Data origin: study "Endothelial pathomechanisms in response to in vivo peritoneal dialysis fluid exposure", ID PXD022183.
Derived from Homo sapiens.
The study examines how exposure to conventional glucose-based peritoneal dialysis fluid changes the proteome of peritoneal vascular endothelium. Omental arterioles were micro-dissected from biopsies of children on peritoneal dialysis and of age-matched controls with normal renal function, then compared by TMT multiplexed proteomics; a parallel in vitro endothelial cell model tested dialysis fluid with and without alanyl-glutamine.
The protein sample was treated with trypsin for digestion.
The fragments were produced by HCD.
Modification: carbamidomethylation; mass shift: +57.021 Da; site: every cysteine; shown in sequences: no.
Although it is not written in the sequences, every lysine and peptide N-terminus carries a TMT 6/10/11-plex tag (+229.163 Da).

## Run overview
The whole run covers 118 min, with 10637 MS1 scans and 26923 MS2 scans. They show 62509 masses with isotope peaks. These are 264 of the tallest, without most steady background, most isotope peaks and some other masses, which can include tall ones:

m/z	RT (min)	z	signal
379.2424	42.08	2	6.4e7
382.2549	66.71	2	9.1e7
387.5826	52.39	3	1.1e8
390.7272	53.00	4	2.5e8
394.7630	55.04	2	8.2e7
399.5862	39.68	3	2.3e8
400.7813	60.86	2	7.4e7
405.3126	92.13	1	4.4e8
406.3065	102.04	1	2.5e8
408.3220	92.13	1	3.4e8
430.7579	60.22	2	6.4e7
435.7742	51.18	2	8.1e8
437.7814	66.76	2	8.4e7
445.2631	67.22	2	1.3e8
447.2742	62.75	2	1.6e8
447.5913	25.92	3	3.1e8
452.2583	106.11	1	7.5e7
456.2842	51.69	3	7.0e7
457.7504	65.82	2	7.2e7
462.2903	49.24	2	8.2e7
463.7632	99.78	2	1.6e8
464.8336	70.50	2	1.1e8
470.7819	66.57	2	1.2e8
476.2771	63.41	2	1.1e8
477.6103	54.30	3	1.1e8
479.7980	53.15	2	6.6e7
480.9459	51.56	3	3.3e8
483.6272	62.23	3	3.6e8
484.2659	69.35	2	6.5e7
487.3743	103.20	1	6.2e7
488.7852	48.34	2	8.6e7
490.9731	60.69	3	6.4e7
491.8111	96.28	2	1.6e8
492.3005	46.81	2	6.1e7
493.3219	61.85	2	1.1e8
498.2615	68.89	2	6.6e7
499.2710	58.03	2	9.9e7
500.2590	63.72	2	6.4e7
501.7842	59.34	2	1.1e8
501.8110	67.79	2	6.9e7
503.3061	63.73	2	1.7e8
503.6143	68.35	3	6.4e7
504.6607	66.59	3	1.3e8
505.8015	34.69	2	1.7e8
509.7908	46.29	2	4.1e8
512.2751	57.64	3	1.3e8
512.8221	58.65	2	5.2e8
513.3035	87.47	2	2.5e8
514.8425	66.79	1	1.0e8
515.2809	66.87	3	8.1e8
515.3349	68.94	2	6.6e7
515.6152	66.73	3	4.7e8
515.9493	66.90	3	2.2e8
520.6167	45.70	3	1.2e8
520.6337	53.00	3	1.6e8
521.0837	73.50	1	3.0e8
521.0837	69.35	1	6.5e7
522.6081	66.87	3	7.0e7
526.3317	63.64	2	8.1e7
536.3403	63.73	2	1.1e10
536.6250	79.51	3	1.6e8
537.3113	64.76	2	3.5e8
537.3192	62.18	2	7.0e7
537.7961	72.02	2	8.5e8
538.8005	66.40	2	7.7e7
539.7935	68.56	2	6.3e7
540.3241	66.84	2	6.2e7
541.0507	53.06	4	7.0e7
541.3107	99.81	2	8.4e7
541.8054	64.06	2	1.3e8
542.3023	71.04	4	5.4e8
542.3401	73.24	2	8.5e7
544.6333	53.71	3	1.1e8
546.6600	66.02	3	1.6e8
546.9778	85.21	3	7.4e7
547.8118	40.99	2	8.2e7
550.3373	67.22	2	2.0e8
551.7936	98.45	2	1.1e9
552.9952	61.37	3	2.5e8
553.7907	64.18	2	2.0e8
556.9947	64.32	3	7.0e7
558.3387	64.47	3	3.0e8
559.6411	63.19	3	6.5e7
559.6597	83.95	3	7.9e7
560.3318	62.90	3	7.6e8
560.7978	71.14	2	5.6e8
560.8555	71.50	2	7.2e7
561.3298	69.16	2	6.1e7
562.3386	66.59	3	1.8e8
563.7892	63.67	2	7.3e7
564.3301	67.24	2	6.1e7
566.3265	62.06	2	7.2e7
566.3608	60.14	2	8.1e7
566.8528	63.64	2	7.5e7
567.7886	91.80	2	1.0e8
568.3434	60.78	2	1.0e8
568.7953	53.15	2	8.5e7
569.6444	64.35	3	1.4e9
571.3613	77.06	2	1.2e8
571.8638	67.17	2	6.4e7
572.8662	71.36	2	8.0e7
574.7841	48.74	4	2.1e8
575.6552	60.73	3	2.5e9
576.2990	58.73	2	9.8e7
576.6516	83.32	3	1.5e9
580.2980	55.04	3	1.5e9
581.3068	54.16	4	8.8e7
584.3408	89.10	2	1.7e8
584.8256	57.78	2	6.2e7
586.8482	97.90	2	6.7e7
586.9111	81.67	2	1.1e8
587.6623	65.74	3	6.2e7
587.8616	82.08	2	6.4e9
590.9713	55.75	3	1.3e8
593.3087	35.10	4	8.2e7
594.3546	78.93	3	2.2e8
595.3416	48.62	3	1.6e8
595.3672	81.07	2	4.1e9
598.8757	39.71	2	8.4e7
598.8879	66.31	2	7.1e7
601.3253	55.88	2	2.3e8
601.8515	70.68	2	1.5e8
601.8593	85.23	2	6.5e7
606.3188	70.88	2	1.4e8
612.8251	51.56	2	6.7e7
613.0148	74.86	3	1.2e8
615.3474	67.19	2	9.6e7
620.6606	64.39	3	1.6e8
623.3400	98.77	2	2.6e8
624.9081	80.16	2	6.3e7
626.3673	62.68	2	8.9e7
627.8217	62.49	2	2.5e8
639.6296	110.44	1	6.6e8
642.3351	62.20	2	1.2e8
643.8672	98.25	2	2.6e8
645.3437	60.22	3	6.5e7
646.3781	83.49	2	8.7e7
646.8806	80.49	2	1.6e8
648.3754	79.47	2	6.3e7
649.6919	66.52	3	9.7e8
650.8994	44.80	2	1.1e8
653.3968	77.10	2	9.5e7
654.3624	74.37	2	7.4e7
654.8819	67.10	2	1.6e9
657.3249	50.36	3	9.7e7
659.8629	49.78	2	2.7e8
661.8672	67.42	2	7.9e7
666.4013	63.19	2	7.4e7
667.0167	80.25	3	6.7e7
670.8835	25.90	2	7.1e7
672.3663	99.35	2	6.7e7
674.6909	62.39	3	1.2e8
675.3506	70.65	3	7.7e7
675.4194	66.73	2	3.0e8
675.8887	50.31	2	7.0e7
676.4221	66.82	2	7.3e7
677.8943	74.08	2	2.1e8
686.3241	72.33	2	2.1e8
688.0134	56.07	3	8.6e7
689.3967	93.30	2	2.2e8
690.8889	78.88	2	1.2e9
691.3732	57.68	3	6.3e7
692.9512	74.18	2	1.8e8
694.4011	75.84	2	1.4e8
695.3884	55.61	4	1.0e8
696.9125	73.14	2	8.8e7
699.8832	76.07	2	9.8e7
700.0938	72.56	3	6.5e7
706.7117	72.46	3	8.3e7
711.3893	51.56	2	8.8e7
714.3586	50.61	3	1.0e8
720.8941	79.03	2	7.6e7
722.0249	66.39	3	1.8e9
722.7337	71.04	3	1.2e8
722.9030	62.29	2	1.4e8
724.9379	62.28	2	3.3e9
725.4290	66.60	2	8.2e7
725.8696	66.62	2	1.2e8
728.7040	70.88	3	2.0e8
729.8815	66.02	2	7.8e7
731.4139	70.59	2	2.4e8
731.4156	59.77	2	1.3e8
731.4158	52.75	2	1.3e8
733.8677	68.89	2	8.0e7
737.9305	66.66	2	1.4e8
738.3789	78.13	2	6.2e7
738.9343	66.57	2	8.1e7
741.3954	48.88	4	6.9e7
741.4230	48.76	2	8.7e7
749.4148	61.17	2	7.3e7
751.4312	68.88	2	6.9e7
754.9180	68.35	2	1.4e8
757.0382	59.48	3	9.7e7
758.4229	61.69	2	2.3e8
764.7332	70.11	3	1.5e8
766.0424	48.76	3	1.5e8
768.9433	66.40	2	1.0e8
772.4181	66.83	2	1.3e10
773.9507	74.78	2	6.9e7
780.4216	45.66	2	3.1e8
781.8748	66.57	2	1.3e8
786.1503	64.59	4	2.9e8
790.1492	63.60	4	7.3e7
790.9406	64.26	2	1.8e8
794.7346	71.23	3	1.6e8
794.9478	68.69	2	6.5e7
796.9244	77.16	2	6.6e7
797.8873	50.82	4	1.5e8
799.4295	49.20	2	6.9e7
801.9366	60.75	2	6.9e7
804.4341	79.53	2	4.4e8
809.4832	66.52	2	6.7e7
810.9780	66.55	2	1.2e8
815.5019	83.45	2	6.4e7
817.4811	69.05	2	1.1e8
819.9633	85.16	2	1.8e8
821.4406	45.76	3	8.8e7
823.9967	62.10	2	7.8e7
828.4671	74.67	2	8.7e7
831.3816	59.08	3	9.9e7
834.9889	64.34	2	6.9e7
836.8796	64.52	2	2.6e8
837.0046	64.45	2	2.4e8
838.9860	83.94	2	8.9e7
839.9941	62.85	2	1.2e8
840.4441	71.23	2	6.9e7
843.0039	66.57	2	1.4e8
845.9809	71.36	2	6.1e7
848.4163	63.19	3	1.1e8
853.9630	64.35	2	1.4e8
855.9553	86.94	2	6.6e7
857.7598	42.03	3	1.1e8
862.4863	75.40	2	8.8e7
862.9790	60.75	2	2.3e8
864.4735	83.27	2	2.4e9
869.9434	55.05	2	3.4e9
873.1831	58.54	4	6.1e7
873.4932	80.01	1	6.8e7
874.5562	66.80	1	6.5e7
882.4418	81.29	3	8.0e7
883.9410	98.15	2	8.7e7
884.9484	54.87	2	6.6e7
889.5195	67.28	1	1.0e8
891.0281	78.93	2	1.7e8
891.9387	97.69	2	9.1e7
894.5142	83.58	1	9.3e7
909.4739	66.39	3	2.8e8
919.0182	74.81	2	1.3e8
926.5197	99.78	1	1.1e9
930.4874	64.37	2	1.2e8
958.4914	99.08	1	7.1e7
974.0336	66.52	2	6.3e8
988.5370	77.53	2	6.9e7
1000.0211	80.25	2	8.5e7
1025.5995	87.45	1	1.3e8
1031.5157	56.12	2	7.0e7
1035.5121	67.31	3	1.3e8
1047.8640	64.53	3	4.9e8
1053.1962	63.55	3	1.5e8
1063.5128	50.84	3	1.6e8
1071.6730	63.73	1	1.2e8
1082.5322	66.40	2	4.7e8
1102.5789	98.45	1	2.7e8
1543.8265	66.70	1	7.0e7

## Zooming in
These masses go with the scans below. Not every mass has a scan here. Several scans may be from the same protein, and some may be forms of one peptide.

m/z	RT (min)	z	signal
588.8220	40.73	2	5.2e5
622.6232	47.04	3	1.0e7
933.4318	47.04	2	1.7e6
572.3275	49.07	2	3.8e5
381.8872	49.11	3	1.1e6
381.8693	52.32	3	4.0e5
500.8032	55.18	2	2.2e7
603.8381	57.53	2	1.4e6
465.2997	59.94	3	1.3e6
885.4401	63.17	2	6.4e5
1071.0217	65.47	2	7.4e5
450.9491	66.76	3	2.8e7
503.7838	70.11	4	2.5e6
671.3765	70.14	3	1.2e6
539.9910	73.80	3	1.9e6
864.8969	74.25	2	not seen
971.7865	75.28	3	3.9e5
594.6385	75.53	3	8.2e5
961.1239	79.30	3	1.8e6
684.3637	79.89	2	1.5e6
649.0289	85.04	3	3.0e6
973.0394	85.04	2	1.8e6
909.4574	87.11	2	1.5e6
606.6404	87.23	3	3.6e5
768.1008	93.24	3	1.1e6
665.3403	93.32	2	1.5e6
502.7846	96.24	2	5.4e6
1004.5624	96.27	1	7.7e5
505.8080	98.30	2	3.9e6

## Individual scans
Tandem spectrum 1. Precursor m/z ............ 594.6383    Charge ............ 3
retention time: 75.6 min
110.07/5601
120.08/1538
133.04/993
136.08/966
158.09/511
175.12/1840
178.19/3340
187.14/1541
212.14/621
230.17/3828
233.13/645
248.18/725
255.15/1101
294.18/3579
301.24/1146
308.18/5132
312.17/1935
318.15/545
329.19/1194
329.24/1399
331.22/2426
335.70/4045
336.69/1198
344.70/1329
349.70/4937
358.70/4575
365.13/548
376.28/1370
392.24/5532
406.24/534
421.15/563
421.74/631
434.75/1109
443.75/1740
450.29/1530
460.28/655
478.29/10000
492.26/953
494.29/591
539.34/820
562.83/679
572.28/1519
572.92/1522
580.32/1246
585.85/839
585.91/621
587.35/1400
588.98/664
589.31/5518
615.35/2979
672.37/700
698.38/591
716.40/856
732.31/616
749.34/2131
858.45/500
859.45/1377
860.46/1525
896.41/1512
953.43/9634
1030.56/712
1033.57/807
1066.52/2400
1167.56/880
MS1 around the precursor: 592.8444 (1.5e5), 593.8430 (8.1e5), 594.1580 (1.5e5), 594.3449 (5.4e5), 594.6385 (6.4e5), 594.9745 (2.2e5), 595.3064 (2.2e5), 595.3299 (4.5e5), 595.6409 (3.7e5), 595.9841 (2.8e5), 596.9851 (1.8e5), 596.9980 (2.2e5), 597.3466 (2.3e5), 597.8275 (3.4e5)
Fragment ions: 175.12 -> y1 +R, 329.19 -> y3 +GP, 492.26 -> y4 +Y, 589.31 -> y5 +P, 749.34 -> y6 +C, 896.41 -> y7 +F, 953.43 -> y8 +G, 1066.52 -> y9 +I, 1167.56 -> y10 +T, 331.22 -> b1 +T, 478.29 -> b2 +F, 615.35 -> b3 +H, 308.18 -> b3²⁺, 716.40 -> b4 +T, 358.70 -> b4²⁺, 443.75 -> b6²⁺ +IG, 1033.57 -> b7 +F, 158.09 -> y1-NH3, 255.15 -> y2-NH3, 312.17 -> y3-NH3, 572.28 -> y5-NH3, 732.31 -> y6-NH3, 460.28 -> b2-H2O, 698.38 -> b4-H2O, 349.70 -> b4-H2O²⁺, 406.24 -> b5-H2O²⁺, 434.75 -> b6-H2O²⁺, 450.29 -> a2, 587.35 -> a3, 318.15 -> int PYG, 365.13 -> int GFC, 421.15 -> int CPY, 110.07 -> imm(H), 120.08 -> imm(F), 133.04 -> imm(C(cam)), 136.08 -> imm(Y), 230.17 -> whole tag
Candidate: TFHTIGFCPYGPR
Match probability: 99%
Also possible: none

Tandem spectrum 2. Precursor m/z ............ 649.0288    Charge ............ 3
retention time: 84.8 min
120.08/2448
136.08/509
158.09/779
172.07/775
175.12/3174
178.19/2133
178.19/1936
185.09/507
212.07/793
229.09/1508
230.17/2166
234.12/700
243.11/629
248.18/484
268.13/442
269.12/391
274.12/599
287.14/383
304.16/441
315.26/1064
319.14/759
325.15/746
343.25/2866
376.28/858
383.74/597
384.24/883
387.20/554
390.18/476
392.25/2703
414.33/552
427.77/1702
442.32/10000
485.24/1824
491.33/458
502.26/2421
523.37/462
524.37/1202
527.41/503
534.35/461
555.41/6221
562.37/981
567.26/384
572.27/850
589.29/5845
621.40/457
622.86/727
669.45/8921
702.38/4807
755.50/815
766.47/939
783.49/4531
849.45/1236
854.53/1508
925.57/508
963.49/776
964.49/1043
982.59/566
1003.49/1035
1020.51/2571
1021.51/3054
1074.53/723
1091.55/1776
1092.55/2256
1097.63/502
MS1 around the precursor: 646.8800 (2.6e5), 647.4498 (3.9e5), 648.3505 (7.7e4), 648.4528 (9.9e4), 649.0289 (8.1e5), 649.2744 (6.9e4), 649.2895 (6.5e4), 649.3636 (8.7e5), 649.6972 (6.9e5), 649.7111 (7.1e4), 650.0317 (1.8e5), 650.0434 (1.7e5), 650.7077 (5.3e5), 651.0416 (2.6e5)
Fragment ions: 175.12 -> y1 +R, 304.16 -> y2 +E, 502.26 -> y4 +PT, 589.29 -> y5 +S, 702.38 -> y6 +I, 849.45 -> y7 +F, 963.49 -> y8 +N, 1020.51 -> y9 +G, 1091.55 -> y10 +A, 343.25 -> b1 +I, 442.32 -> b2 +V, 555.41 -> b3 +I, 669.45 -> b4 +N, 783.49 -> b5 +N, 854.53 -> b6 +A, 925.57 -> b7 +A, 982.59 -> b8 +G, 158.09 -> y1-NH3, 287.14 -> y2-NH3, 387.20 -> y3-H2O, 485.24 -> y4-NH3, 572.27 -> y5-NH3, 1003.49 -> y9-NH3, 1074.53 -> y10-NH3, 766.47 -> b5-NH3, 315.26 -> a1, 414.33 -> a2, 527.41 -> a3, 755.50 -> a5, 172.07 -> int GN, 185.09 -> int SP, 229.09 -> int NN, 243.11 -> int AGN, 319.14 -> int GNF, 390.18 -> int AGNF, 120.08 -> imm(F), 230.17 -> whole tag, 1021.51 -> y9 M+1, 1092.55 -> y10 M+1
Candidate: IVINNAAGNFISPTER
Match probability: 99%
Also possible: none

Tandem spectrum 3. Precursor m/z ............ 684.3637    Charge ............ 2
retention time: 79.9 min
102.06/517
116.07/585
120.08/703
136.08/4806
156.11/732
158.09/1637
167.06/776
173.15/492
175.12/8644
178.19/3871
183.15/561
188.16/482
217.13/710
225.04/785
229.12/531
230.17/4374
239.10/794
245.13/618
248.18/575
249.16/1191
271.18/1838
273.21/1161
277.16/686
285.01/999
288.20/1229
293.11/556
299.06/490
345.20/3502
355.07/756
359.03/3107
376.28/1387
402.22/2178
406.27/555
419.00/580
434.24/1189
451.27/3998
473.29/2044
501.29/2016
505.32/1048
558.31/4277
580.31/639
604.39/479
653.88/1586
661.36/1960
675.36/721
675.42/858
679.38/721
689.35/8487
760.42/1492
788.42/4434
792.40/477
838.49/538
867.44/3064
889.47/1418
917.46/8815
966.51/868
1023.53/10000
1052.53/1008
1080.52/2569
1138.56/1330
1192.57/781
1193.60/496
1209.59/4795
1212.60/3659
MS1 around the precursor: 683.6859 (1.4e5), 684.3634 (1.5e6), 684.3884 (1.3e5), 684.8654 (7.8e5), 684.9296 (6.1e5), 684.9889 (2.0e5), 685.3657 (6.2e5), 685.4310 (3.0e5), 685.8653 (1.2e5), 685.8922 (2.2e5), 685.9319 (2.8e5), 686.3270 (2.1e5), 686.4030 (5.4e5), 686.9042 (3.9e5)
Fragment ions: 175.12 -> y1 +R, 288.20 -> y2 +L, 451.27 -> y3 +Y, 580.31 -> y4 +E, 679.38 -> y5 +V, 867.44 -> y7 +GM, 966.51 -> y8 +V, 1023.53 -> y9 +G, 345.20 -> b1 +D, 402.22 -> b2 +G, 501.29 -> b3 +V, 558.31 -> b4 +G, 689.35 -> b5 +M, 788.42 -> b6 +V, 917.46 -> b7 +E, 1080.52 -> b8 +Y, 1193.60 -> b9 +L, 158.09 -> y1-NH3, 271.18 -> y2-NH3, 434.24 -> y3-NH3, 792.40 -> y6-H2O, 473.29 -> a3, 661.36 -> a5, 760.42 -> a6, 889.47 -> a7, 1052.53 -> a8, 675.36 -> p-H2O²⁺, 229.12 -> int VE, 249.16 -> int YL-CO, 277.16 -> int YL, 293.11 -> int EY, 102.06 -> imm(E), 136.08 -> imm(Y), 230.17 -> whole tag
Candidate: DGVGMVEYLR
Match probability: 99%
Also possible: none

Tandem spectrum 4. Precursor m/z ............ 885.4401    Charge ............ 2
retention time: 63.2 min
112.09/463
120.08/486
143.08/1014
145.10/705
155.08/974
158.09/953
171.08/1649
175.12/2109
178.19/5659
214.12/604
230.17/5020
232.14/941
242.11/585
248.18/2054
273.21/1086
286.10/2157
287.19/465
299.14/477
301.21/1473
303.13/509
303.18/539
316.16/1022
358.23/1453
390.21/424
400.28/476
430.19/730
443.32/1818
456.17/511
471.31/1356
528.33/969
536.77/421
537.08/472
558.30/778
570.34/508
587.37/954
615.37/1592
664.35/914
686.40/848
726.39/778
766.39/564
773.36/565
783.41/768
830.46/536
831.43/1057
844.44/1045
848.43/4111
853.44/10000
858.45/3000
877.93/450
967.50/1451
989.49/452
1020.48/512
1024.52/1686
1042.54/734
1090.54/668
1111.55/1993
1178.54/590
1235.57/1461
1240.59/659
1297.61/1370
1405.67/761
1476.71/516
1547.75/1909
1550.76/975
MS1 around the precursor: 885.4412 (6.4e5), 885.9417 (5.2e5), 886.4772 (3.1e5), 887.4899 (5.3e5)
Fragment ions: 175.12 -> y1 +R, 232.14 -> y2 +G, 301.21 -> b1 +A, 358.23 -> b2 +G, 471.31 -> b3 +L, 528.33 -> b4 +G, 615.37 -> b5 +S, 686.40 -> b6 +A, 858.45 -> b8 +GD, 989.49 -> b9 +M, 1090.54 -> b10 +T, 158.09 -> y1-NH3, 316.16 -> y3-NH3, 848.43 -> y8-CH4SO, 1020.48 -> y10-CH4SO, 1178.54 -> y12-CH4SO, 1235.57 -> y13-CH4SO, 1405.67 -> y15-CH4SO, 273.21 -> a1, 443.32 -> a3, 587.37 -> a5, 830.46 -> a8, 853.44 -> p-CH4SO²⁺, 112.09 -> imm(R-NH3), 230.17 -> whole tag
Candidate: AGLGSAGDMTLSM[+15.9949]TGR
Match probability: 85%
Also possible: AGLGSAGDM[+15.9949]TLSMTGR (10%)

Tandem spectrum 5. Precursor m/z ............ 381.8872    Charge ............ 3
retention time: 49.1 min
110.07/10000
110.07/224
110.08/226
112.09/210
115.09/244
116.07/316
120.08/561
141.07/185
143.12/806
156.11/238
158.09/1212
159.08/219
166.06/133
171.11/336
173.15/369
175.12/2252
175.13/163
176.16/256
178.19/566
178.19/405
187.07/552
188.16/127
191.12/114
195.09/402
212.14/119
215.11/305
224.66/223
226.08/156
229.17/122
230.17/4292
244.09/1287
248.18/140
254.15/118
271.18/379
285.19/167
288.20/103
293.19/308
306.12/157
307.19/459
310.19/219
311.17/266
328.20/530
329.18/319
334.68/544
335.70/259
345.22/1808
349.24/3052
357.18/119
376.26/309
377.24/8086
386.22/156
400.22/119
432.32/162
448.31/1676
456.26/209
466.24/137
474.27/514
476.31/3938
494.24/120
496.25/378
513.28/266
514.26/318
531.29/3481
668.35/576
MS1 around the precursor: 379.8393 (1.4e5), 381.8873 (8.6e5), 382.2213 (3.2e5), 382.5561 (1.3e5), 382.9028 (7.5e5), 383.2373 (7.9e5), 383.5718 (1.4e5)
Fragment ions: 175.12 -> y1 +R, 288.20 -> y2 +L, 345.22 -> y3 +G, 474.27 -> y4 +E, 531.29 -> y5 +G, 668.35 -> y6 +H, 334.68 -> y6²⁺, 377.24 -> b1 +F, 476.31 -> b2 +V, 307.19 -> b3²⁺ +H, 335.70 -> b4²⁺ +G, 400.22 -> b5²⁺ +E, 158.09 -> y1-NH3, 271.18 -> y2-NH3, 328.20 -> y3-NH3, 456.26 -> y4-H2O, 513.28 -> y5-H2O, 514.26 -> y5-NH3, 349.24 -> a1, 448.31 -> a2, 143.12 -> int GL-CO, 159.08 -> int GE-CO, 171.11 -> int GL, 187.07 -> int GE, 195.09 -> int HG, 226.08 -> int GEG-H2O, 244.09 -> int GEG, 357.18 -> int GEGL, 110.07 -> imm(H), 112.09 -> imm(R-NH3), 120.08 -> imm(F), 230.17 -> whole tag
Candidate: FVHGEGLR
Match probability: 99%
Also possible: none

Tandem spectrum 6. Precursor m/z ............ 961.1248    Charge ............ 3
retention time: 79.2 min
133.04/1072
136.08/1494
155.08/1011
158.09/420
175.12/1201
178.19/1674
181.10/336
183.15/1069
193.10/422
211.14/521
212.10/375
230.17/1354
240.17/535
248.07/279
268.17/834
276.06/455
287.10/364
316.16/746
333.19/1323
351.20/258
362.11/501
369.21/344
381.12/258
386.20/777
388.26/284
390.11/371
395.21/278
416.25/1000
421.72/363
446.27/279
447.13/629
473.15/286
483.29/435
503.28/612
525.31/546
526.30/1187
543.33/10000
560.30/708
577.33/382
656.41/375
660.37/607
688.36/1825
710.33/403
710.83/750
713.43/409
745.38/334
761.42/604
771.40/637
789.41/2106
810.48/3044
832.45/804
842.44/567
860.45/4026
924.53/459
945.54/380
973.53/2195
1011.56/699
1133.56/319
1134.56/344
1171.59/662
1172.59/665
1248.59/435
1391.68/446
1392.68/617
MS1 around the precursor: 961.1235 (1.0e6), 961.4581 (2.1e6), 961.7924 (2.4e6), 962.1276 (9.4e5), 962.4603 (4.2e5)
Fragment ions: 175.12 -> y1 +R, 333.19 -> y3 +GT, 446.27 -> y4 +I, 543.33 -> y5 +P, 656.41 -> y6 +I, 713.43 -> y7 +G, 810.48 -> y8 +P, 924.53 -> y9 +N, 1011.56 -> y10 +S, 1171.59 -> y11 +C, 1391.68 -> y13 +GY, 416.25 -> b1 +W, 503.28 -> b2 +S, 560.30 -> b3 +G, 688.36 -> b4 +Q, 789.41 -> b5 +T, 860.45 -> b6 +A, 973.53 -> b7 +I, 1133.56 -> b8 +C, 1248.59 -> b9 +D, 158.09 -> y1-NH3, 316.16 -> y3-NH3, 525.31 -> y5-H2O, 526.30 -> y5-NH3, 771.40 -> b5-H2O, 842.44 -> b6-H2O, 388.26 -> a1, 660.37 -> a4, 761.42 -> a5, 832.45 -> a6, 945.54 -> a7, 155.08 -> int PG, 183.15 -> int IP-CO, 211.14 -> int IP, 212.10 -> int NP, 248.07 -> int CS, 268.17 -> int PGI, 276.06 -> int CD, 287.10 -> int DNG, 362.11 -> int CSN, 369.21 -> int PIGT, 381.12 -> int GYC, 390.11 -> int CDN, 447.13 -> int CDNG, 133.04 -> imm(C(cam)), 136.08 -> imm(Y), 230.17 -> whole tag, 1134.56 -> b8 M+1, 1172.59 -> y11 M+1, 1392.68 -> y13 M+1
Candidate: WSGQTAICDNGAGYCSNPGIPIGTR
Match probability: 99%
Also possible: none

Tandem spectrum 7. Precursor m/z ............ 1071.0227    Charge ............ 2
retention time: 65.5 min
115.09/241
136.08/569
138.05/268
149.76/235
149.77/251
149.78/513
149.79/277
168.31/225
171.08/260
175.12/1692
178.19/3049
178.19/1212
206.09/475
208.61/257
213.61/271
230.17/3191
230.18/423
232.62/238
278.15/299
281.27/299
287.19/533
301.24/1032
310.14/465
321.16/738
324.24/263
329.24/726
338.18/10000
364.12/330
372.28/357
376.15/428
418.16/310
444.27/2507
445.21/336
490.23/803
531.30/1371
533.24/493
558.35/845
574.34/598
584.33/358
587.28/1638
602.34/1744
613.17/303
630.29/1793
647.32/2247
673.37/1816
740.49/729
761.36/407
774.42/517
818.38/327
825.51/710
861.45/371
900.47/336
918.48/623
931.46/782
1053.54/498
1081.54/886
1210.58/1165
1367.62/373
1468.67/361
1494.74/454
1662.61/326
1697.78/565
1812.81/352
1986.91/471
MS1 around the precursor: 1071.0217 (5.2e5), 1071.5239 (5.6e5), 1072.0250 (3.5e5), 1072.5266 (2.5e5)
Fragment ions: 175.12 -> y1 +R, 338.18 -> y2 +Y, 647.32 -> y5 +PPD, 761.36 -> y6 +N, 818.38 -> y7 +G, 931.46 -> y8 +I, 1367.62 -> y12, 1468.67 -> y13 +T, 1697.78 -> y16 +SAA, 1812.81 -> y17 +D, 329.24 -> b1 +V, 444.27 -> b2 +D, 531.30 -> b3 +S, 602.34 -> b4 +A, 673.37 -> b5 +A, 774.42 -> b6 +T, 861.45 -> b7 +S, 918.48 -> b8 +G, 1081.54 -> b9 +Y, 1210.58 -> b10 +E, 1494.74 -> b13 +IGN, 321.16 -> y2-NH3, 533.24 -> y4-NH3, 630.29 -> y5-NH3, 584.33 -> b4-H2O, 900.47 -> b8-H2O, 301.24 -> a1, 574.34 -> a4, 1053.54 -> a9, 310.14 -> int PPD, 376.15 -> int PDY, 136.08 -> imm(Y), 230.17 -> whole tag
Candidate: VDSAATSGYEIGNPPDYR
Match probability: 99%
Also possible: none

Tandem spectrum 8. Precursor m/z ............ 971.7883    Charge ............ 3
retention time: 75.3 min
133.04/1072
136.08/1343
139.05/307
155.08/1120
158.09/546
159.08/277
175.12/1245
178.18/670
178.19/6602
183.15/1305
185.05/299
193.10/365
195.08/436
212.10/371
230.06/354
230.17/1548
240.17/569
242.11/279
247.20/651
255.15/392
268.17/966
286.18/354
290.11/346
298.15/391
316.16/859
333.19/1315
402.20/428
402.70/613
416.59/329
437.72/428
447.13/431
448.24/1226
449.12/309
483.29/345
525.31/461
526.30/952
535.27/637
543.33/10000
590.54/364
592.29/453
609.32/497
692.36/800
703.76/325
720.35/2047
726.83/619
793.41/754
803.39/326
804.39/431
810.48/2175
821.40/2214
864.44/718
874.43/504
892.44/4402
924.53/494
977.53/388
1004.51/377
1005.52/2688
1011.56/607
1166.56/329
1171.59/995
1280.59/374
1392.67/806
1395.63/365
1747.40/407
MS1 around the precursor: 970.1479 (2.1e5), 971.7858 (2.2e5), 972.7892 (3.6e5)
Against scan 6, this peptide measures about 31.99 Da heavier. Recurring here: that scan's y1, y3, y5, y8, y9, y10 and y11. Moved by the same mass: scan 6's b1 to 448.24, b2 to 535.27, b3 to 592.29, b4 to 720.35, b5 to 821.40.
Fragment ions: 175.12 -> y1 +R, 333.19 -> y3 +GT, 543.33 -> y5 +PI, 810.48 -> y8 +PGI, 924.53 -> y9 +N, 1011.56 -> y10 +S, 1171.59 -> y11 +C, 448.24 -> b1 +W[+31.9898], 535.27 -> b2 +S, 592.29 -> b3 +G, 720.35 -> b4 +Q, 821.40 -> b5 +T, 892.44 -> b6 +A, 1005.52 -> b7 +I, 1280.59 -> b9 +CD, 158.09 -> y1-NH3, 316.16 -> y3-NH3, 525.31 -> y5-H2O, 526.30 -> y5-NH3, 803.39 -> b5-H2O, 874.43 -> b6-H2O, 692.36 -> a4, 793.41 -> a5, 864.44 -> a6, 977.53 -> a7, 155.08 -> int PG, 159.08 -> int GT, 212.10 -> int NP, 268.17 -> int PGI, 286.18 -> int TAI, 447.13 -> int CDNG, 133.04 -> imm(C(cam)), 136.08 -> imm(Y), 230.17 -> whole tag
Candidate: W[+31.9898]SGQTAICDNGAGYCSNPGIPIGTR
Match probability: 90%
Also possible: none

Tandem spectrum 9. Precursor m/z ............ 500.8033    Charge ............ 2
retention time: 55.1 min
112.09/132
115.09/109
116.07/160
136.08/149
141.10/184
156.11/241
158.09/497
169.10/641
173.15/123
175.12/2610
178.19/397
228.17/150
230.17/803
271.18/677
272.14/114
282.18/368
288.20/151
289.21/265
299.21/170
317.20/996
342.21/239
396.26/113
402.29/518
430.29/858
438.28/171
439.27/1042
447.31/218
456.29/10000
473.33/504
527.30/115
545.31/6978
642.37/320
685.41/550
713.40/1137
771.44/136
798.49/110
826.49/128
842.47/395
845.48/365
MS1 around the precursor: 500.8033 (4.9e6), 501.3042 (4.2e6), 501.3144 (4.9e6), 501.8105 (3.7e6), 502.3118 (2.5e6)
Fragment ions: 175.12 -> y1 +R, 288.20 -> y2 +L, 456.29 -> y4 +PA, 317.20 -> b1 +S, 430.29 -> b2 +I, 545.31 -> b3 +D, 642.37 -> b4 +P, 713.40 -> b5 +A, 826.49 -> b6 +L, 158.09 -> y1-NH3, 271.18 -> y2-NH3, 342.21 -> y3-NH3, 438.28 -> y4-H2O, 439.27 -> y4-NH3, 527.30 -> b3-H2O, 289.21 -> a1, 402.29 -> a2, 685.41 -> a5, 798.49 -> a6, 141.10 -> int PA-CO, 169.10 -> int PA, 282.18 -> int PAL, 112.09 -> imm(R-NH3), 230.17 -> whole tag
Candidate: SIDPALR
Match probability: 98%
Also possible: none

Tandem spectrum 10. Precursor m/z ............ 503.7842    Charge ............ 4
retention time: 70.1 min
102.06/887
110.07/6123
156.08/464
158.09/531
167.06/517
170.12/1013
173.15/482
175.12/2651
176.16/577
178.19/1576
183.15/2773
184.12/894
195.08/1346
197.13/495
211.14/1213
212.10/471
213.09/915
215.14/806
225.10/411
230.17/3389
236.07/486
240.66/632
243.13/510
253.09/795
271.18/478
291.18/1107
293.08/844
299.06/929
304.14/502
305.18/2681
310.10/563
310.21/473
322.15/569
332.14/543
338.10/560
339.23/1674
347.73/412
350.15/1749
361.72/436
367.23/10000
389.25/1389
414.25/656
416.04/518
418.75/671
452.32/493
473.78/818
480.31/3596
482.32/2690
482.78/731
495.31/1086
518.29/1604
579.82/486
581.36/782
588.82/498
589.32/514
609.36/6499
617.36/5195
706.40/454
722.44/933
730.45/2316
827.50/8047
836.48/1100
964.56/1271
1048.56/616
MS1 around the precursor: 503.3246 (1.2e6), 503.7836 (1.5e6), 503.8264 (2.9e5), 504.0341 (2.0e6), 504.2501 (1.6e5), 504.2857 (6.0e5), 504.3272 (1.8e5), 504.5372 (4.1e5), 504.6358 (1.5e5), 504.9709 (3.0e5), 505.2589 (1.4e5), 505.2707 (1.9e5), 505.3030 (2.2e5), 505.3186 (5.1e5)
Fragment ions: 175.12 -> y1 +R, 389.25 -> y3 +TL, 518.29 -> y4 +E, 617.36 -> y5 +V, 730.45 -> y6 +I, 827.50 -> y7 +P, 414.25 -> y7²⁺, 964.56 -> y8 +H, 482.78 -> y8²⁺, 588.82 -> y10²⁺ +PD, 367.23 -> b1 +H, 184.12 -> b1²⁺, 480.31 -> b2 +L, 240.66 -> b2²⁺, 609.36 -> b3 +E, 305.18 -> b3²⁺, 722.44 -> b4 +I, 361.72 -> b4²⁺, 836.48 -> b5 +N, 418.75 -> b5²⁺, 1048.56 -> b7 +PD, 158.09 -> y1-NH3, 271.18 -> y2-NH3, 473.78 -> y8-H2O²⁺, 579.82 -> y10-H2O²⁺, 339.23 -> a1, 452.32 -> a2, 581.36 -> a3, 183.15 -> int PI-CO, 197.13 -> int TL-H2O, 211.14 -> int PI, 212.10 -> int NP, 213.09 -> int PD, 215.14 -> int TL, 225.10 -> int DH-CO, 243.13 -> int LE, 253.09 -> int DH, 310.21 -> int PIV, 350.15 -> int PDH, 102.06 -> imm(E), 110.07 -> imm(H), 230.17 -> whole tag, 589.32 -> y10²⁺ M+1
Candidate: HLEINPDHPIVETLR
Match probability: 99%
Also possible: none

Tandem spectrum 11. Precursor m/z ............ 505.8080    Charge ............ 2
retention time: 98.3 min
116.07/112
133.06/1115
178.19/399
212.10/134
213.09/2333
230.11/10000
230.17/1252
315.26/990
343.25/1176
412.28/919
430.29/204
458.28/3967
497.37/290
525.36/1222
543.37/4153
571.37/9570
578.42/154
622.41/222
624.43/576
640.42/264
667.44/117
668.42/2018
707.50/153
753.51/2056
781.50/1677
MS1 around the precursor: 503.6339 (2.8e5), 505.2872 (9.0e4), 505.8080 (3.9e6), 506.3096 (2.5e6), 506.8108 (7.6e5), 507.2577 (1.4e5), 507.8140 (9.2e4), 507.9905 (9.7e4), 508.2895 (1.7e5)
Fragment ions: 116.07 -> y1 +P, 230.11 -> y2 +N, 343.25 -> b1 +I, 458.28 -> b2 +D, 571.37 -> b3 +I, 668.42 -> b4 +P, 781.50 -> b5 +I, 212.10 -> y2-H2O, 213.09 -> y2-NH3, 315.26 -> a1, 430.29 -> a2, 543.37 -> a3, 640.42 -> a4, 753.51 -> a5, 230.17 -> whole tag
Candidate: IDIPINP
Match probability: 45%
Also possible: IDIIPNP (25%)

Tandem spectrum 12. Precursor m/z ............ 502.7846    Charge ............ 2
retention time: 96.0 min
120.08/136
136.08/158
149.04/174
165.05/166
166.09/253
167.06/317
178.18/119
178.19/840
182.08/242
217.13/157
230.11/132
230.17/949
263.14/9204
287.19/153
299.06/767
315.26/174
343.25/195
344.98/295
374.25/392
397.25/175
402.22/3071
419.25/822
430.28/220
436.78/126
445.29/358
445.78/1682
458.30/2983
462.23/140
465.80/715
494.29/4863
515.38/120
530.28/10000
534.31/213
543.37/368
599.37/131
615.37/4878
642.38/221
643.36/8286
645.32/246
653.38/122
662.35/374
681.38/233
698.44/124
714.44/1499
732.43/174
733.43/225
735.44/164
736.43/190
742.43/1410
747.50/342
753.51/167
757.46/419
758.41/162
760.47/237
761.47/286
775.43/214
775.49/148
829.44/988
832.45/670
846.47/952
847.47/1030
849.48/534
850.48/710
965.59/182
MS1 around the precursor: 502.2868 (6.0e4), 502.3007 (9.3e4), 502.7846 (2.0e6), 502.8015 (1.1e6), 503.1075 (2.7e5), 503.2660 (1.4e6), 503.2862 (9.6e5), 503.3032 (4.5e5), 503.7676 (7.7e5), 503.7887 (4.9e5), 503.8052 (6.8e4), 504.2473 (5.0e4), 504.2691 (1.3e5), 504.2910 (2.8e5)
Fragment ions: 166.09 -> y1 +F, 263.14 -> y2 +P, 287.19 -> b1 +G, 402.22 -> b2 +D, 530.28 -> b3 +Q, 643.36 -> b4 +L, 742.43 -> b5 +V, 615.37 -> a4, 714.44 -> a5, 120.08 -> imm(F), 230.17 -> whole tag
Candidate: GDQLVPF
Match probability: 95%
Also possible: none

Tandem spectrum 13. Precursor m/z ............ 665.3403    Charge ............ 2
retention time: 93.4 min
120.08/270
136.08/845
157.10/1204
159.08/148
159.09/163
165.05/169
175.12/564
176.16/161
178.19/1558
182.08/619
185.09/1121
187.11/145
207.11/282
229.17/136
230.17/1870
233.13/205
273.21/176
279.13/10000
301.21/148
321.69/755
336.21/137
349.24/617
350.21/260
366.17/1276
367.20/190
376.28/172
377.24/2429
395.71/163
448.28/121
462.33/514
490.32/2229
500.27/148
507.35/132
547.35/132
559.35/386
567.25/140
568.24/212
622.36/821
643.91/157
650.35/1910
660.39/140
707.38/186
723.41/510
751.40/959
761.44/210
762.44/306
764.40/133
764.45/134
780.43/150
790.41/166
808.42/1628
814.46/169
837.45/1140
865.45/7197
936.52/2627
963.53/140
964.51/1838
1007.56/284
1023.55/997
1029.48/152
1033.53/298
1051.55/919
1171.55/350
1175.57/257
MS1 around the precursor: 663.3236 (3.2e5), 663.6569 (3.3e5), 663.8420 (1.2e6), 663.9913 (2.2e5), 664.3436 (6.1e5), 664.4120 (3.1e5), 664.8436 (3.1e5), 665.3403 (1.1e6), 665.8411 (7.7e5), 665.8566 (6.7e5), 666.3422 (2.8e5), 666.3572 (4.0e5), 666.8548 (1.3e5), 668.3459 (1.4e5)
Fragment ions: 182.08 -> y1 +Y, 279.13 -> y2 +P, 366.17 -> y3 +S, 377.24 -> b1 +F, 490.32 -> b2 +L, 650.35 -> b3 +C, 751.40 -> b4 +T, 808.42 -> b5 +G, 865.45 -> b6 +G, 964.51 -> b7 +V, 1051.55 -> b8 +S, 790.41 -> b5-H2O, 1033.53 -> b8-H2O, 349.24 -> a1, 462.33 -> a2, 622.36 -> a3, 723.41 -> a4, 780.43 -> a5, 837.45 -> a6, 936.52 -> a7, 1023.55 -> a8, 157.10 -> int GV, 159.08 -> int TG, 185.09 -> int SP, 187.11 -> int VS, 120.08 -> imm(F), 136.08 -> imm(Y), 230.17 -> whole tag
Candidate: FLCTGGVSPY
Match probability: 99%
Also possible: none

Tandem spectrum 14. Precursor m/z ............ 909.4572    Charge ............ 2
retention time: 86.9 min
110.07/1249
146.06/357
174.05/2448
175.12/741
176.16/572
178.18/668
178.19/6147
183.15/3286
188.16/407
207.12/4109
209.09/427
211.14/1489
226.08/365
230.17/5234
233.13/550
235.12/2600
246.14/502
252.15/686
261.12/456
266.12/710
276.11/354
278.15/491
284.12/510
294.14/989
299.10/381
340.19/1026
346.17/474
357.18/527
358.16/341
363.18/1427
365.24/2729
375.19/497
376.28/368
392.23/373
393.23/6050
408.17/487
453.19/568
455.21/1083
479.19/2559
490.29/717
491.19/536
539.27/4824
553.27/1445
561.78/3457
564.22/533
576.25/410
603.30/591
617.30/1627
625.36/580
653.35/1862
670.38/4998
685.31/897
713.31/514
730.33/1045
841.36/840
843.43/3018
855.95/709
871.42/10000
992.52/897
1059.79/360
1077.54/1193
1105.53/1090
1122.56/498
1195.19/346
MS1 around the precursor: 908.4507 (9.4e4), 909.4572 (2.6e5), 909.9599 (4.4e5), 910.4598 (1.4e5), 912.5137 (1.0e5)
Fragment ions: 246.14 -> y2 +NL, 375.19 -> y3 +E, 393.23 -> b1 +Y, 490.29 -> b2 +P, 653.35 -> b3 +Y, 871.42 -> b4 +W[+31.9898], 1105.53 -> b6 +PH, 553.27 -> b6²⁺, 617.30 -> b7²⁺ +Q, 357.18 -> y3-H2O, 358.16 -> y3-NH3, 365.24 -> a1, 625.36 -> a3, 843.43 -> a4, 1077.54 -> a6, 340.19 -> int PIE, 363.18 -> int PHQ, 453.19 -> int W[+31.9898]PH, 479.19 -> int PYW[+31.9898], 576.25 -> int PYW[+31.9898]P, 713.31 -> int PYW[+31.9898]PH, 841.36 -> int PYW[+31.9898]PHQ, 110.07 -> imm(H), 230.17 -> whole tag
Candidate: YPYW[+31.9898]PHQPIENL
Match probability: 90%
Also possible: none

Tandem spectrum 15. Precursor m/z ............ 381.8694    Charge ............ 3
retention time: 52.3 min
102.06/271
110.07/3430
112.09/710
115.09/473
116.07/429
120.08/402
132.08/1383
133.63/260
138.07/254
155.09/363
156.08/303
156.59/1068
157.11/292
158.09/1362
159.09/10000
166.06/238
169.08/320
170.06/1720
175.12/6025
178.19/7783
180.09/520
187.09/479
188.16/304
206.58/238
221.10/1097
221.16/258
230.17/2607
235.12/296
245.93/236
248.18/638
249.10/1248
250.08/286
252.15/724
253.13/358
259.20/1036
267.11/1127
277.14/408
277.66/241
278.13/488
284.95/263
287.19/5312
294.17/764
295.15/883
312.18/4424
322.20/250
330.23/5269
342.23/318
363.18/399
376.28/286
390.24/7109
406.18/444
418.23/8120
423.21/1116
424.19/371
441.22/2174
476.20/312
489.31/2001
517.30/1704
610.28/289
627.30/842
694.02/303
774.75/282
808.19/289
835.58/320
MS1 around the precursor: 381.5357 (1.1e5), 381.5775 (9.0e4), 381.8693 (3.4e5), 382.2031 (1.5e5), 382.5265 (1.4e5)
Fragment ions: 175.12 -> y1 +R, 312.18 -> y2 +H, 156.59 -> y2²⁺, 441.22 -> y3 +E, 627.30 -> y4 +W, 287.19 -> b1 +G, 418.23 -> b2 +M, 517.30 -> b3 +V, 157.11 -> y1-H2O, 158.09 -> y1-NH3, 294.17 -> y2-H2O, 295.15 -> y2-NH3, 423.21 -> y3-H2O, 424.19 -> y3-NH3, 610.28 -> y4-NH3, 259.20 -> a1, 390.24 -> a2, 489.31 -> a3, 249.10 -> int EH-H2O, 267.11 -> int EH, 102.06 -> imm(E), 110.07 -> imm(H), 112.09 -> imm(R-NH3), 159.09 -> imm(W), 230.17 -> whole tag
Candidate: GMVWEHR
Match probability: 99%
Also possible: none

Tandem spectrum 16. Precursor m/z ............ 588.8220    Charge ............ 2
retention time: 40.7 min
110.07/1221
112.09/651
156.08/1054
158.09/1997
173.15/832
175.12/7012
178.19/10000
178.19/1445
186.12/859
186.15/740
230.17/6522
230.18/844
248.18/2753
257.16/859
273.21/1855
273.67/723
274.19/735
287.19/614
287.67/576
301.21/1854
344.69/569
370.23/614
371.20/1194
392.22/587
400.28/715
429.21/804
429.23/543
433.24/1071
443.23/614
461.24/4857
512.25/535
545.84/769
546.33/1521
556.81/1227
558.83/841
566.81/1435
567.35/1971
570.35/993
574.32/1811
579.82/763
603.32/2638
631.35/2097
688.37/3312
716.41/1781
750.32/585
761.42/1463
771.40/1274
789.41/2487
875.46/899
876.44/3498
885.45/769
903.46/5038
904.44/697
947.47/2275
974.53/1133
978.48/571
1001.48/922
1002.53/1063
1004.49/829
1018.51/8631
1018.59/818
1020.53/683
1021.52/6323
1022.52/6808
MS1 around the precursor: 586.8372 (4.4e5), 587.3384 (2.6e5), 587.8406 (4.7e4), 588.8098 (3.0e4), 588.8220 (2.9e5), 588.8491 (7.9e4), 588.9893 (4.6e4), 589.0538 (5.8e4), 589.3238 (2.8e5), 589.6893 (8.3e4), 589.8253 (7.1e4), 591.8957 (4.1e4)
Fragment ions: 175.12 -> y1 +R, 274.19 -> y2 +V, 603.32 -> y6, 716.41 -> y7 +I, 876.44 -> y8 +C, 301.21 -> b1 +A, 461.24 -> b2 +C, 574.32 -> b3 +I, 631.35 -> b4 +G, 688.37 -> b5 +G, 789.41 -> b6 +T, 903.46 -> b7 +N, 1002.53 -> b8 +V, 158.09 -> y1-NH3, 257.16 -> y2-NH3, 371.20 -> y3-NH3, 443.23 -> b2-H2O, 771.40 -> b6-H2O, 885.45 -> b7-H2O, 273.21 -> a1, 433.24 -> a2, 546.33 -> a3, 761.42 -> a6, 875.46 -> a7, 974.53 -> a8, 579.82 -> p-H2O²⁺, 112.09 -> imm(R-NH3), 230.17 -> whole tag
Candidate: ACIGGTNVR
Match probability: 99%
Also possible: none

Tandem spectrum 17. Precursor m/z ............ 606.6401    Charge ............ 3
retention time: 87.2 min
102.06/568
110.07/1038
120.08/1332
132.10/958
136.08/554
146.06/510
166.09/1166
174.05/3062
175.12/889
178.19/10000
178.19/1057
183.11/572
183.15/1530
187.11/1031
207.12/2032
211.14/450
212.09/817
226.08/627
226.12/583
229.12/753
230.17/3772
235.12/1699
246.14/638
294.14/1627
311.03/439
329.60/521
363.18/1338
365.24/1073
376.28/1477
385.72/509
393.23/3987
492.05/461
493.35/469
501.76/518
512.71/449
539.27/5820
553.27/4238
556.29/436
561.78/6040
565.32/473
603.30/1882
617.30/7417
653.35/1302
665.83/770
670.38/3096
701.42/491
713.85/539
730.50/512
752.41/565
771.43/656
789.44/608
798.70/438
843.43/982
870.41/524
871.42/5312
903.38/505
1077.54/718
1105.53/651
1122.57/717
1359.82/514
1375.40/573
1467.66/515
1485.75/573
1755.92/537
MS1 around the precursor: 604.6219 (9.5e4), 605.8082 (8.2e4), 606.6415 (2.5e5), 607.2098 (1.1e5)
The same neutral mass as scan 14, at another charge and at about the same time. Recurring here: that scan's b1, b3, b4, b6, b6²⁺, b7²⁺ and y2.
Fragment ions: 132.10 -> y1 +L, 246.14 -> y2 +N, 393.23 -> b1 +Y, 653.35 -> b3 +PY, 871.42 -> b4 +W[+31.9898], 1105.53 -> b6 +PH, 553.27 -> b6²⁺, 617.30 -> b7²⁺ +Q, 665.83 -> b8²⁺ +P, 229.12 -> y2-NH3, 713.85 -> b9-NH3²⁺, 365.24 -> a1, 843.43 -> a4, 1077.54 -> a6, 363.18 -> int PHQ, 102.06 -> imm(E), 110.07 -> imm(H), 136.08 -> imm(Y), 230.17 -> whole tag
Candidate: YPYW[+31.9898]PHQPIENL
Match probability: 90%
Also possible: none

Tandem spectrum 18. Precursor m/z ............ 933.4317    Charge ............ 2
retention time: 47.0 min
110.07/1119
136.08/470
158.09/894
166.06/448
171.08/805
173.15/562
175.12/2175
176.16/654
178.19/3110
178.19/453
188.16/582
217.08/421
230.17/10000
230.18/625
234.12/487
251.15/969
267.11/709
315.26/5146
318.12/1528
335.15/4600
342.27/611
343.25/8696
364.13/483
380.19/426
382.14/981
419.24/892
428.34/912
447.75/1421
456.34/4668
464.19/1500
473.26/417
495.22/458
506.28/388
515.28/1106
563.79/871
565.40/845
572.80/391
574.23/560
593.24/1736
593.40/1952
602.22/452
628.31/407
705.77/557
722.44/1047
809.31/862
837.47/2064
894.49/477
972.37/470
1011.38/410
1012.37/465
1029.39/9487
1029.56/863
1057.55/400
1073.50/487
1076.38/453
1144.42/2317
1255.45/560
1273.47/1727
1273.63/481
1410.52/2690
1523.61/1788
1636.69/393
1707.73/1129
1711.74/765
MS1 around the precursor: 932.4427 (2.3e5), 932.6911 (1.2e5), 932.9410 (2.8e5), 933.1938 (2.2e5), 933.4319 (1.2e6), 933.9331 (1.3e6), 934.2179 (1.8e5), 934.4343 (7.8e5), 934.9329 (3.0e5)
Fragment ions: 175.12 -> y1 +R, 335.15 -> y2 +C, 464.19 -> y3 +E, 593.24 -> y4 +E, 809.31 -> y6 +SE, 972.37 -> y7 +Y, 1029.39 -> y8 +G, 1144.42 -> y9 +D, 1273.47 -> y10 +E, 1410.52 -> y11 +H, 705.77 -> y11²⁺, 1523.61 -> y12 +I, 343.25 -> b1 +I, 456.34 -> b2 +I, 593.40 -> b3 +H, 722.44 -> b4 +E, 837.47 -> b5 +D, 894.49 -> b6 +G, 447.75 -> b6²⁺, 1057.55 -> b7 +Y, 572.80 -> b8²⁺ +S, 1273.63 -> b9 +E, 158.09 -> y1-NH3, 318.12 -> y2-NH3, 1011.38 -> y8-H2O, 1012.37 -> y8-NH3, 1255.45 -> y10-H2O, 563.79 -> b8-H2O²⁺, 628.31 -> b9-H2O²⁺, 315.26 -> a1, 428.34 -> a2, 565.40 -> a3, 1029.56 -> a7, 217.08 -> int SE, 251.15 -> int IH, 267.11 -> int HE, 364.13 -> int HED-H2O, 380.19 -> int IHE, 382.14 -> int HED, 495.22 -> int IHED, 110.07 -> imm(H), 136.08 -> imm(Y), 230.17 -> whole tag
Candidate: IIHEDGYSEEECR
Match probability: 99%
Also possible: none

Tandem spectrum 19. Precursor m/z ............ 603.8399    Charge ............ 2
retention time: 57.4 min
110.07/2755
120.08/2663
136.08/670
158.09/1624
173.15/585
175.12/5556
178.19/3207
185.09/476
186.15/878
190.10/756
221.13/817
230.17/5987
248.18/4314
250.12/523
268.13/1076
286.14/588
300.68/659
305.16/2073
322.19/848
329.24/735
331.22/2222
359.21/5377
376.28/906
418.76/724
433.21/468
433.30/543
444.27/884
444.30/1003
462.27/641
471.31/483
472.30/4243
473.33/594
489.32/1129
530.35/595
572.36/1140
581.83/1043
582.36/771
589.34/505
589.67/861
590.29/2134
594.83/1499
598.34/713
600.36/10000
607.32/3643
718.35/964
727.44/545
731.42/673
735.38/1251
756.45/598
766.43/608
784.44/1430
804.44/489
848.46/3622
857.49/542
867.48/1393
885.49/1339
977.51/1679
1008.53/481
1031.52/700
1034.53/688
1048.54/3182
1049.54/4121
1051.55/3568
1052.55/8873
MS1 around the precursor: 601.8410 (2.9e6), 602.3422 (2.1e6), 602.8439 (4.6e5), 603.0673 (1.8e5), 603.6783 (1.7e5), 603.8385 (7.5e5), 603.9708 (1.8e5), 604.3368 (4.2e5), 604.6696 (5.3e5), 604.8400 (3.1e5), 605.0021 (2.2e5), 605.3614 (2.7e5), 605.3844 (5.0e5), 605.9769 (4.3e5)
Fragment ions: 175.12 -> y1 +R, 322.19 -> y2 +F, 607.32 -> y5 +PST, 735.38 -> y6 +Q, 848.46 -> y7 +I, 359.21 -> b1 +E, 472.30 -> b2 +I, 600.36 -> b3 +Q, 784.44 -> b5 +PS, 885.49 -> b6 +T, 158.09 -> y1-NH3, 305.16 -> y2-NH3, 590.29 -> y5-NH3, 718.35 -> y6-NH3, 766.43 -> b5-H2O, 867.48 -> b6-H2O, 331.22 -> a1, 444.30 -> a2, 572.36 -> a3, 756.45 -> a5, 857.49 -> a6, 594.83 -> p-H2O²⁺, 185.09 -> int PS, 268.13 -> int PST-H2O, 286.14 -> int PST, 433.21 -> int PSTF, 120.08 -> imm(F), 230.17 -> whole tag
Candidate: EIQPSTFR
Match probability: 99%
Also possible: none

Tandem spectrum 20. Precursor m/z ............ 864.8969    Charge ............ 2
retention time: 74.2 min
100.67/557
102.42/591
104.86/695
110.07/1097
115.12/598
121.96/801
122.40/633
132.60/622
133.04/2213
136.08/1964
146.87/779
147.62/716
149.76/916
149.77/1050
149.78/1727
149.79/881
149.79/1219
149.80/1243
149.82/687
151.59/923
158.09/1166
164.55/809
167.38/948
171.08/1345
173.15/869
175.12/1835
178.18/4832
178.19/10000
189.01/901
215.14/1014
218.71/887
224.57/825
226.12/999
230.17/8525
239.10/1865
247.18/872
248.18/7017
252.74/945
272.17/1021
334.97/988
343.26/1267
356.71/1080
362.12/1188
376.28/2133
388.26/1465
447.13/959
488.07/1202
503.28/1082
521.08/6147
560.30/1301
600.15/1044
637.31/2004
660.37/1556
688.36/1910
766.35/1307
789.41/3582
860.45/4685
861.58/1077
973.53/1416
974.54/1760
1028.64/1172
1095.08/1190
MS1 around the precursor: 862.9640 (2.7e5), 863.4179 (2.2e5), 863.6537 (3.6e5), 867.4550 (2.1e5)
Relative to scan 6, the neutral mass is about 1152.57 Da lighter. Recurring here: scan 6's b2, b3, b4, b5, b6 and b7. Moved by the same mass: that scan's y13 to 239.10 (y2 here).
Fragment ions: 239.10 -> y2 +GY, 503.28 -> b2 +WS, 560.30 -> b3 +G, 688.36 -> b4 +Q, 789.41 -> b5 +T, 860.45 -> b6 +A, 973.53 -> b7 +I, 388.26 -> a1, 660.37 -> a4, 133.04 -> imm(C(cam)), 136.08 -> imm(Y), 230.17 -> whole tag
Candidate: WSGQTAICDNGAGY
Match probability: 99%
Also possible: none

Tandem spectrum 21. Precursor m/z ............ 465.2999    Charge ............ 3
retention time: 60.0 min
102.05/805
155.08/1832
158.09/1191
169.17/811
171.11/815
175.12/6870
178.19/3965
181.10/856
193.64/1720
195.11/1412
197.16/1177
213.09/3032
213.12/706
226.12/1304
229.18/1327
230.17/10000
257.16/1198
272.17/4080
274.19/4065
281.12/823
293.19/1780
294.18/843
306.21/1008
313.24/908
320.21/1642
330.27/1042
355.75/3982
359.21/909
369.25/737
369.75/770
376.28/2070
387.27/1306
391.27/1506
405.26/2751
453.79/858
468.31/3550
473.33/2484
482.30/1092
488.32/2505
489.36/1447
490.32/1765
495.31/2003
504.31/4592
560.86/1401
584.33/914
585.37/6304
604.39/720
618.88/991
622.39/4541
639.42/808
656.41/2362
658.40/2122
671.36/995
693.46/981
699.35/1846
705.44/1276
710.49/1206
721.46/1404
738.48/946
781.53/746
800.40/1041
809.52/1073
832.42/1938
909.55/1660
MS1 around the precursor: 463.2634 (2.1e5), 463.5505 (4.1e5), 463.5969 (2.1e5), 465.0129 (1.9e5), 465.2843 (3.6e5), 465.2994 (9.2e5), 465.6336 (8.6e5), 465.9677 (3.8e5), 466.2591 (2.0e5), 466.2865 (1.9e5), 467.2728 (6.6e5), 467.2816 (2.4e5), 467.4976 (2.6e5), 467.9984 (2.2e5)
Fragment ions: 175.12 -> y1 +R, 274.19 -> y2 +V, 387.27 -> y3 +L, 488.32 -> y4 +T, 585.37 -> y5 +P, 293.19 -> y5²⁺, 656.41 -> y6 +A, 909.55 -> y9 +PGV, 193.64 -> b1²⁺ +R, 639.42 -> b4 +VPG, 320.21 -> b4²⁺, 738.48 -> b5 +V, 369.75 -> b5²⁺, 809.52 -> b6 +A, 405.26 -> b6²⁺, 453.79 -> b7²⁺ +P, 504.31 -> b8²⁺ +T, 560.86 -> b9²⁺ +L, 158.09 -> y1-NH3, 257.16 -> y2-NH3, 468.31 -> b2-NH3, 622.39 -> b4-NH3, 721.46 -> b5-NH3, 495.31 -> b8-H2O²⁺, 710.49 -> a5, 781.53 -> a6, 155.08 -> int PG, 171.11 -> int VA, 230.17 -> whole tag
Candidate: RVPGVAPTLVR
Match probability: 99%
Also possible: none

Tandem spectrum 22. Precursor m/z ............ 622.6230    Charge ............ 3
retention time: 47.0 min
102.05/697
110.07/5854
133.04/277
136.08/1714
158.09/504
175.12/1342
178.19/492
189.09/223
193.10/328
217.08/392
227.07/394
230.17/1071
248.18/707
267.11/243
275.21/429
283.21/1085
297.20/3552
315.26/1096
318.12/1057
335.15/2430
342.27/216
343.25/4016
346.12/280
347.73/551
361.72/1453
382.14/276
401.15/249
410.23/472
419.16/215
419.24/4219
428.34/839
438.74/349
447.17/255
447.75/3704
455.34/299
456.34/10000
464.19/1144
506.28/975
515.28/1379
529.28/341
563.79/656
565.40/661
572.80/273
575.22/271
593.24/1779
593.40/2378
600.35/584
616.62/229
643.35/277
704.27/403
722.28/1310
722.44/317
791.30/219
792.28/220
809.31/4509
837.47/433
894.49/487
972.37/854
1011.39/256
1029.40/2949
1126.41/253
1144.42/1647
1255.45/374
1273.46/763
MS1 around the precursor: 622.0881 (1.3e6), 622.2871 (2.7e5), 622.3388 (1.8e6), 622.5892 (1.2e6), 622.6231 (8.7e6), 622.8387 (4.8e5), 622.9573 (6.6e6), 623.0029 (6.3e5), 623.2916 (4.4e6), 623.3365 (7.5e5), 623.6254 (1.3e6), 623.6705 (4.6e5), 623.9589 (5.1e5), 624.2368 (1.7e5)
Same neutral mass as scan 18, in a different charge state and at about the same time. Shared peaks include scan 18's y2, y3, y4, y6, y7, y8, y9 and y10.
Fragment ions: 175.12 -> y1 +R, 335.15 -> y2 +C, 464.19 -> y3 +E, 593.24 -> y4 +E, 722.28 -> y5 +E, 809.31 -> y6 +S, 972.37 -> y7 +Y, 1029.40 -> y8 +G, 1144.42 -> y9 +D, 1273.46 -> y10 +E, 343.25 -> b1 +I, 456.34 -> b2 +I, 593.40 -> b3 +H, 297.20 -> b3²⁺, 722.44 -> b4 +E, 361.72 -> b4²⁺, 837.47 -> b5 +D, 419.24 -> b5²⁺, 894.49 -> b6 +G, 447.75 -> b6²⁺, 529.28 -> b7²⁺ +Y, 572.80 -> b8²⁺ +S, 158.09 -> y1-NH3, 318.12 -> y2-NH3, 447.17 -> y3-NH3, 575.22 -> y4-H2O, 704.27 -> y5-H2O, 791.30 -> y6-H2O, 792.28 -> y6-NH3, 1011.39 -> y8-H2O, 1126.41 -> y9-H2O, 1255.45 -> y10-H2O, 410.23 -> b5-H2O²⁺, 438.74 -> b6-H2O²⁺, 563.79 -> b8-H2O²⁺, 315.26 -> a1, 428.34 -> a2, 565.40 -> a3, 616.62 -> p-H2O³⁺, 189.09 -> int SE-CO, 217.08 -> int SE, 267.11 -> int HE, 346.12 -> int SEE, 382.14 -> int HED, 102.05 -> imm(E), 110.07 -> imm(H), 133.04 -> imm(C(cam)), 136.08 -> imm(Y), 230.17 -> whole tag
Candidate: IIHEDGYSEEECR
Match probability: 99%
Also possible: none

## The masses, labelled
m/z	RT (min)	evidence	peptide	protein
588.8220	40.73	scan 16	ACIGGTNVR	EIF4A1 (or a close relative)
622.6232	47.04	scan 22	IIHEDGYSEEECR	GNAI2
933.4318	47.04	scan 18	IIHEDGYSEEECR	GNAI2
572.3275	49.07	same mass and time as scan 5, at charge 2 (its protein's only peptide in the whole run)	FVHGEGLR	TSPO (rests on one peptide)
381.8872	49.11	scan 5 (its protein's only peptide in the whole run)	FVHGEGLR	TSPO (rests on one peptide)
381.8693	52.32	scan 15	GMVWEHR	CFB
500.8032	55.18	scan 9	SIDPALR	VCP (or a close relative)
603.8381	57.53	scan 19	EIQPSTFR	DCN
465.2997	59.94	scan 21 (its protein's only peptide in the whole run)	RVPGVAPTLVR	WT1 (rests on one peptide)
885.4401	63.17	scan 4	AGLGSAGDMTLSM[+15.9949]TGR (site uncertain)	CCDC9
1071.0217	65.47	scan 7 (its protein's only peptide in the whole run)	VDSAATSGYEIGNPPDYR	ACP1 (rests on one peptide)
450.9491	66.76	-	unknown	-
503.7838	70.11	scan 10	HLEINPDHPIVETLR	HSP90AB1
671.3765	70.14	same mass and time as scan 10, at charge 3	HLEINPDHPIVETLR	HSP90AB1
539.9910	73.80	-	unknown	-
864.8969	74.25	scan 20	WSGQTAICDNGAGY	CFB
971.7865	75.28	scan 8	W[+31.9898]SGQTAICDNGAGYCSNPGIPIGTR	CFB
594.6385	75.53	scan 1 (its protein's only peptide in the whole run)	TFHTIGFCPYGPR	ZFP36L1 (or a close relative) (rests on one peptide)
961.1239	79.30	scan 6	WSGQTAICDNGAGYCSNPGIPIGTR	CFB
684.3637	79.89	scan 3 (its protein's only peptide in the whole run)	DGVGMVEYLR	SRSF9 (rests on one peptide)
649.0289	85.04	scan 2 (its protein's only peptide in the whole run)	IVINNAAGNFISPTER	DECR1 (rests on one peptide)
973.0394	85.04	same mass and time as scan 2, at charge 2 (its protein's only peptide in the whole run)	IVINNAAGNFISPTER	DECR1 (rests on one peptide)
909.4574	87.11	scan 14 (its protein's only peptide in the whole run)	YPYW[+31.9898]PHQPIENL	ATP5PD (rests on one peptide)
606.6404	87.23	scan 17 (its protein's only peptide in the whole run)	YPYW[+31.9898]PHQPIENL	ATP5PD (rests on one peptide)
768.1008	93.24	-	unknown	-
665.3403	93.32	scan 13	FLCTGGVSPY	CFB
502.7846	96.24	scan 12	GDQLVPF	TMEM43
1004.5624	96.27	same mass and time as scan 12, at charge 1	GDQLVPF	TMEM43
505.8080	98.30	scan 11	IDIPINP (only a guess)	-

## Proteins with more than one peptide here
- Scans 6, 8, 13, 15 and 20: 4 peptides of Complement factor B (CFB, P00751). These scans cover residues 151-175, 479-485 and 680-689 of its 764 residues.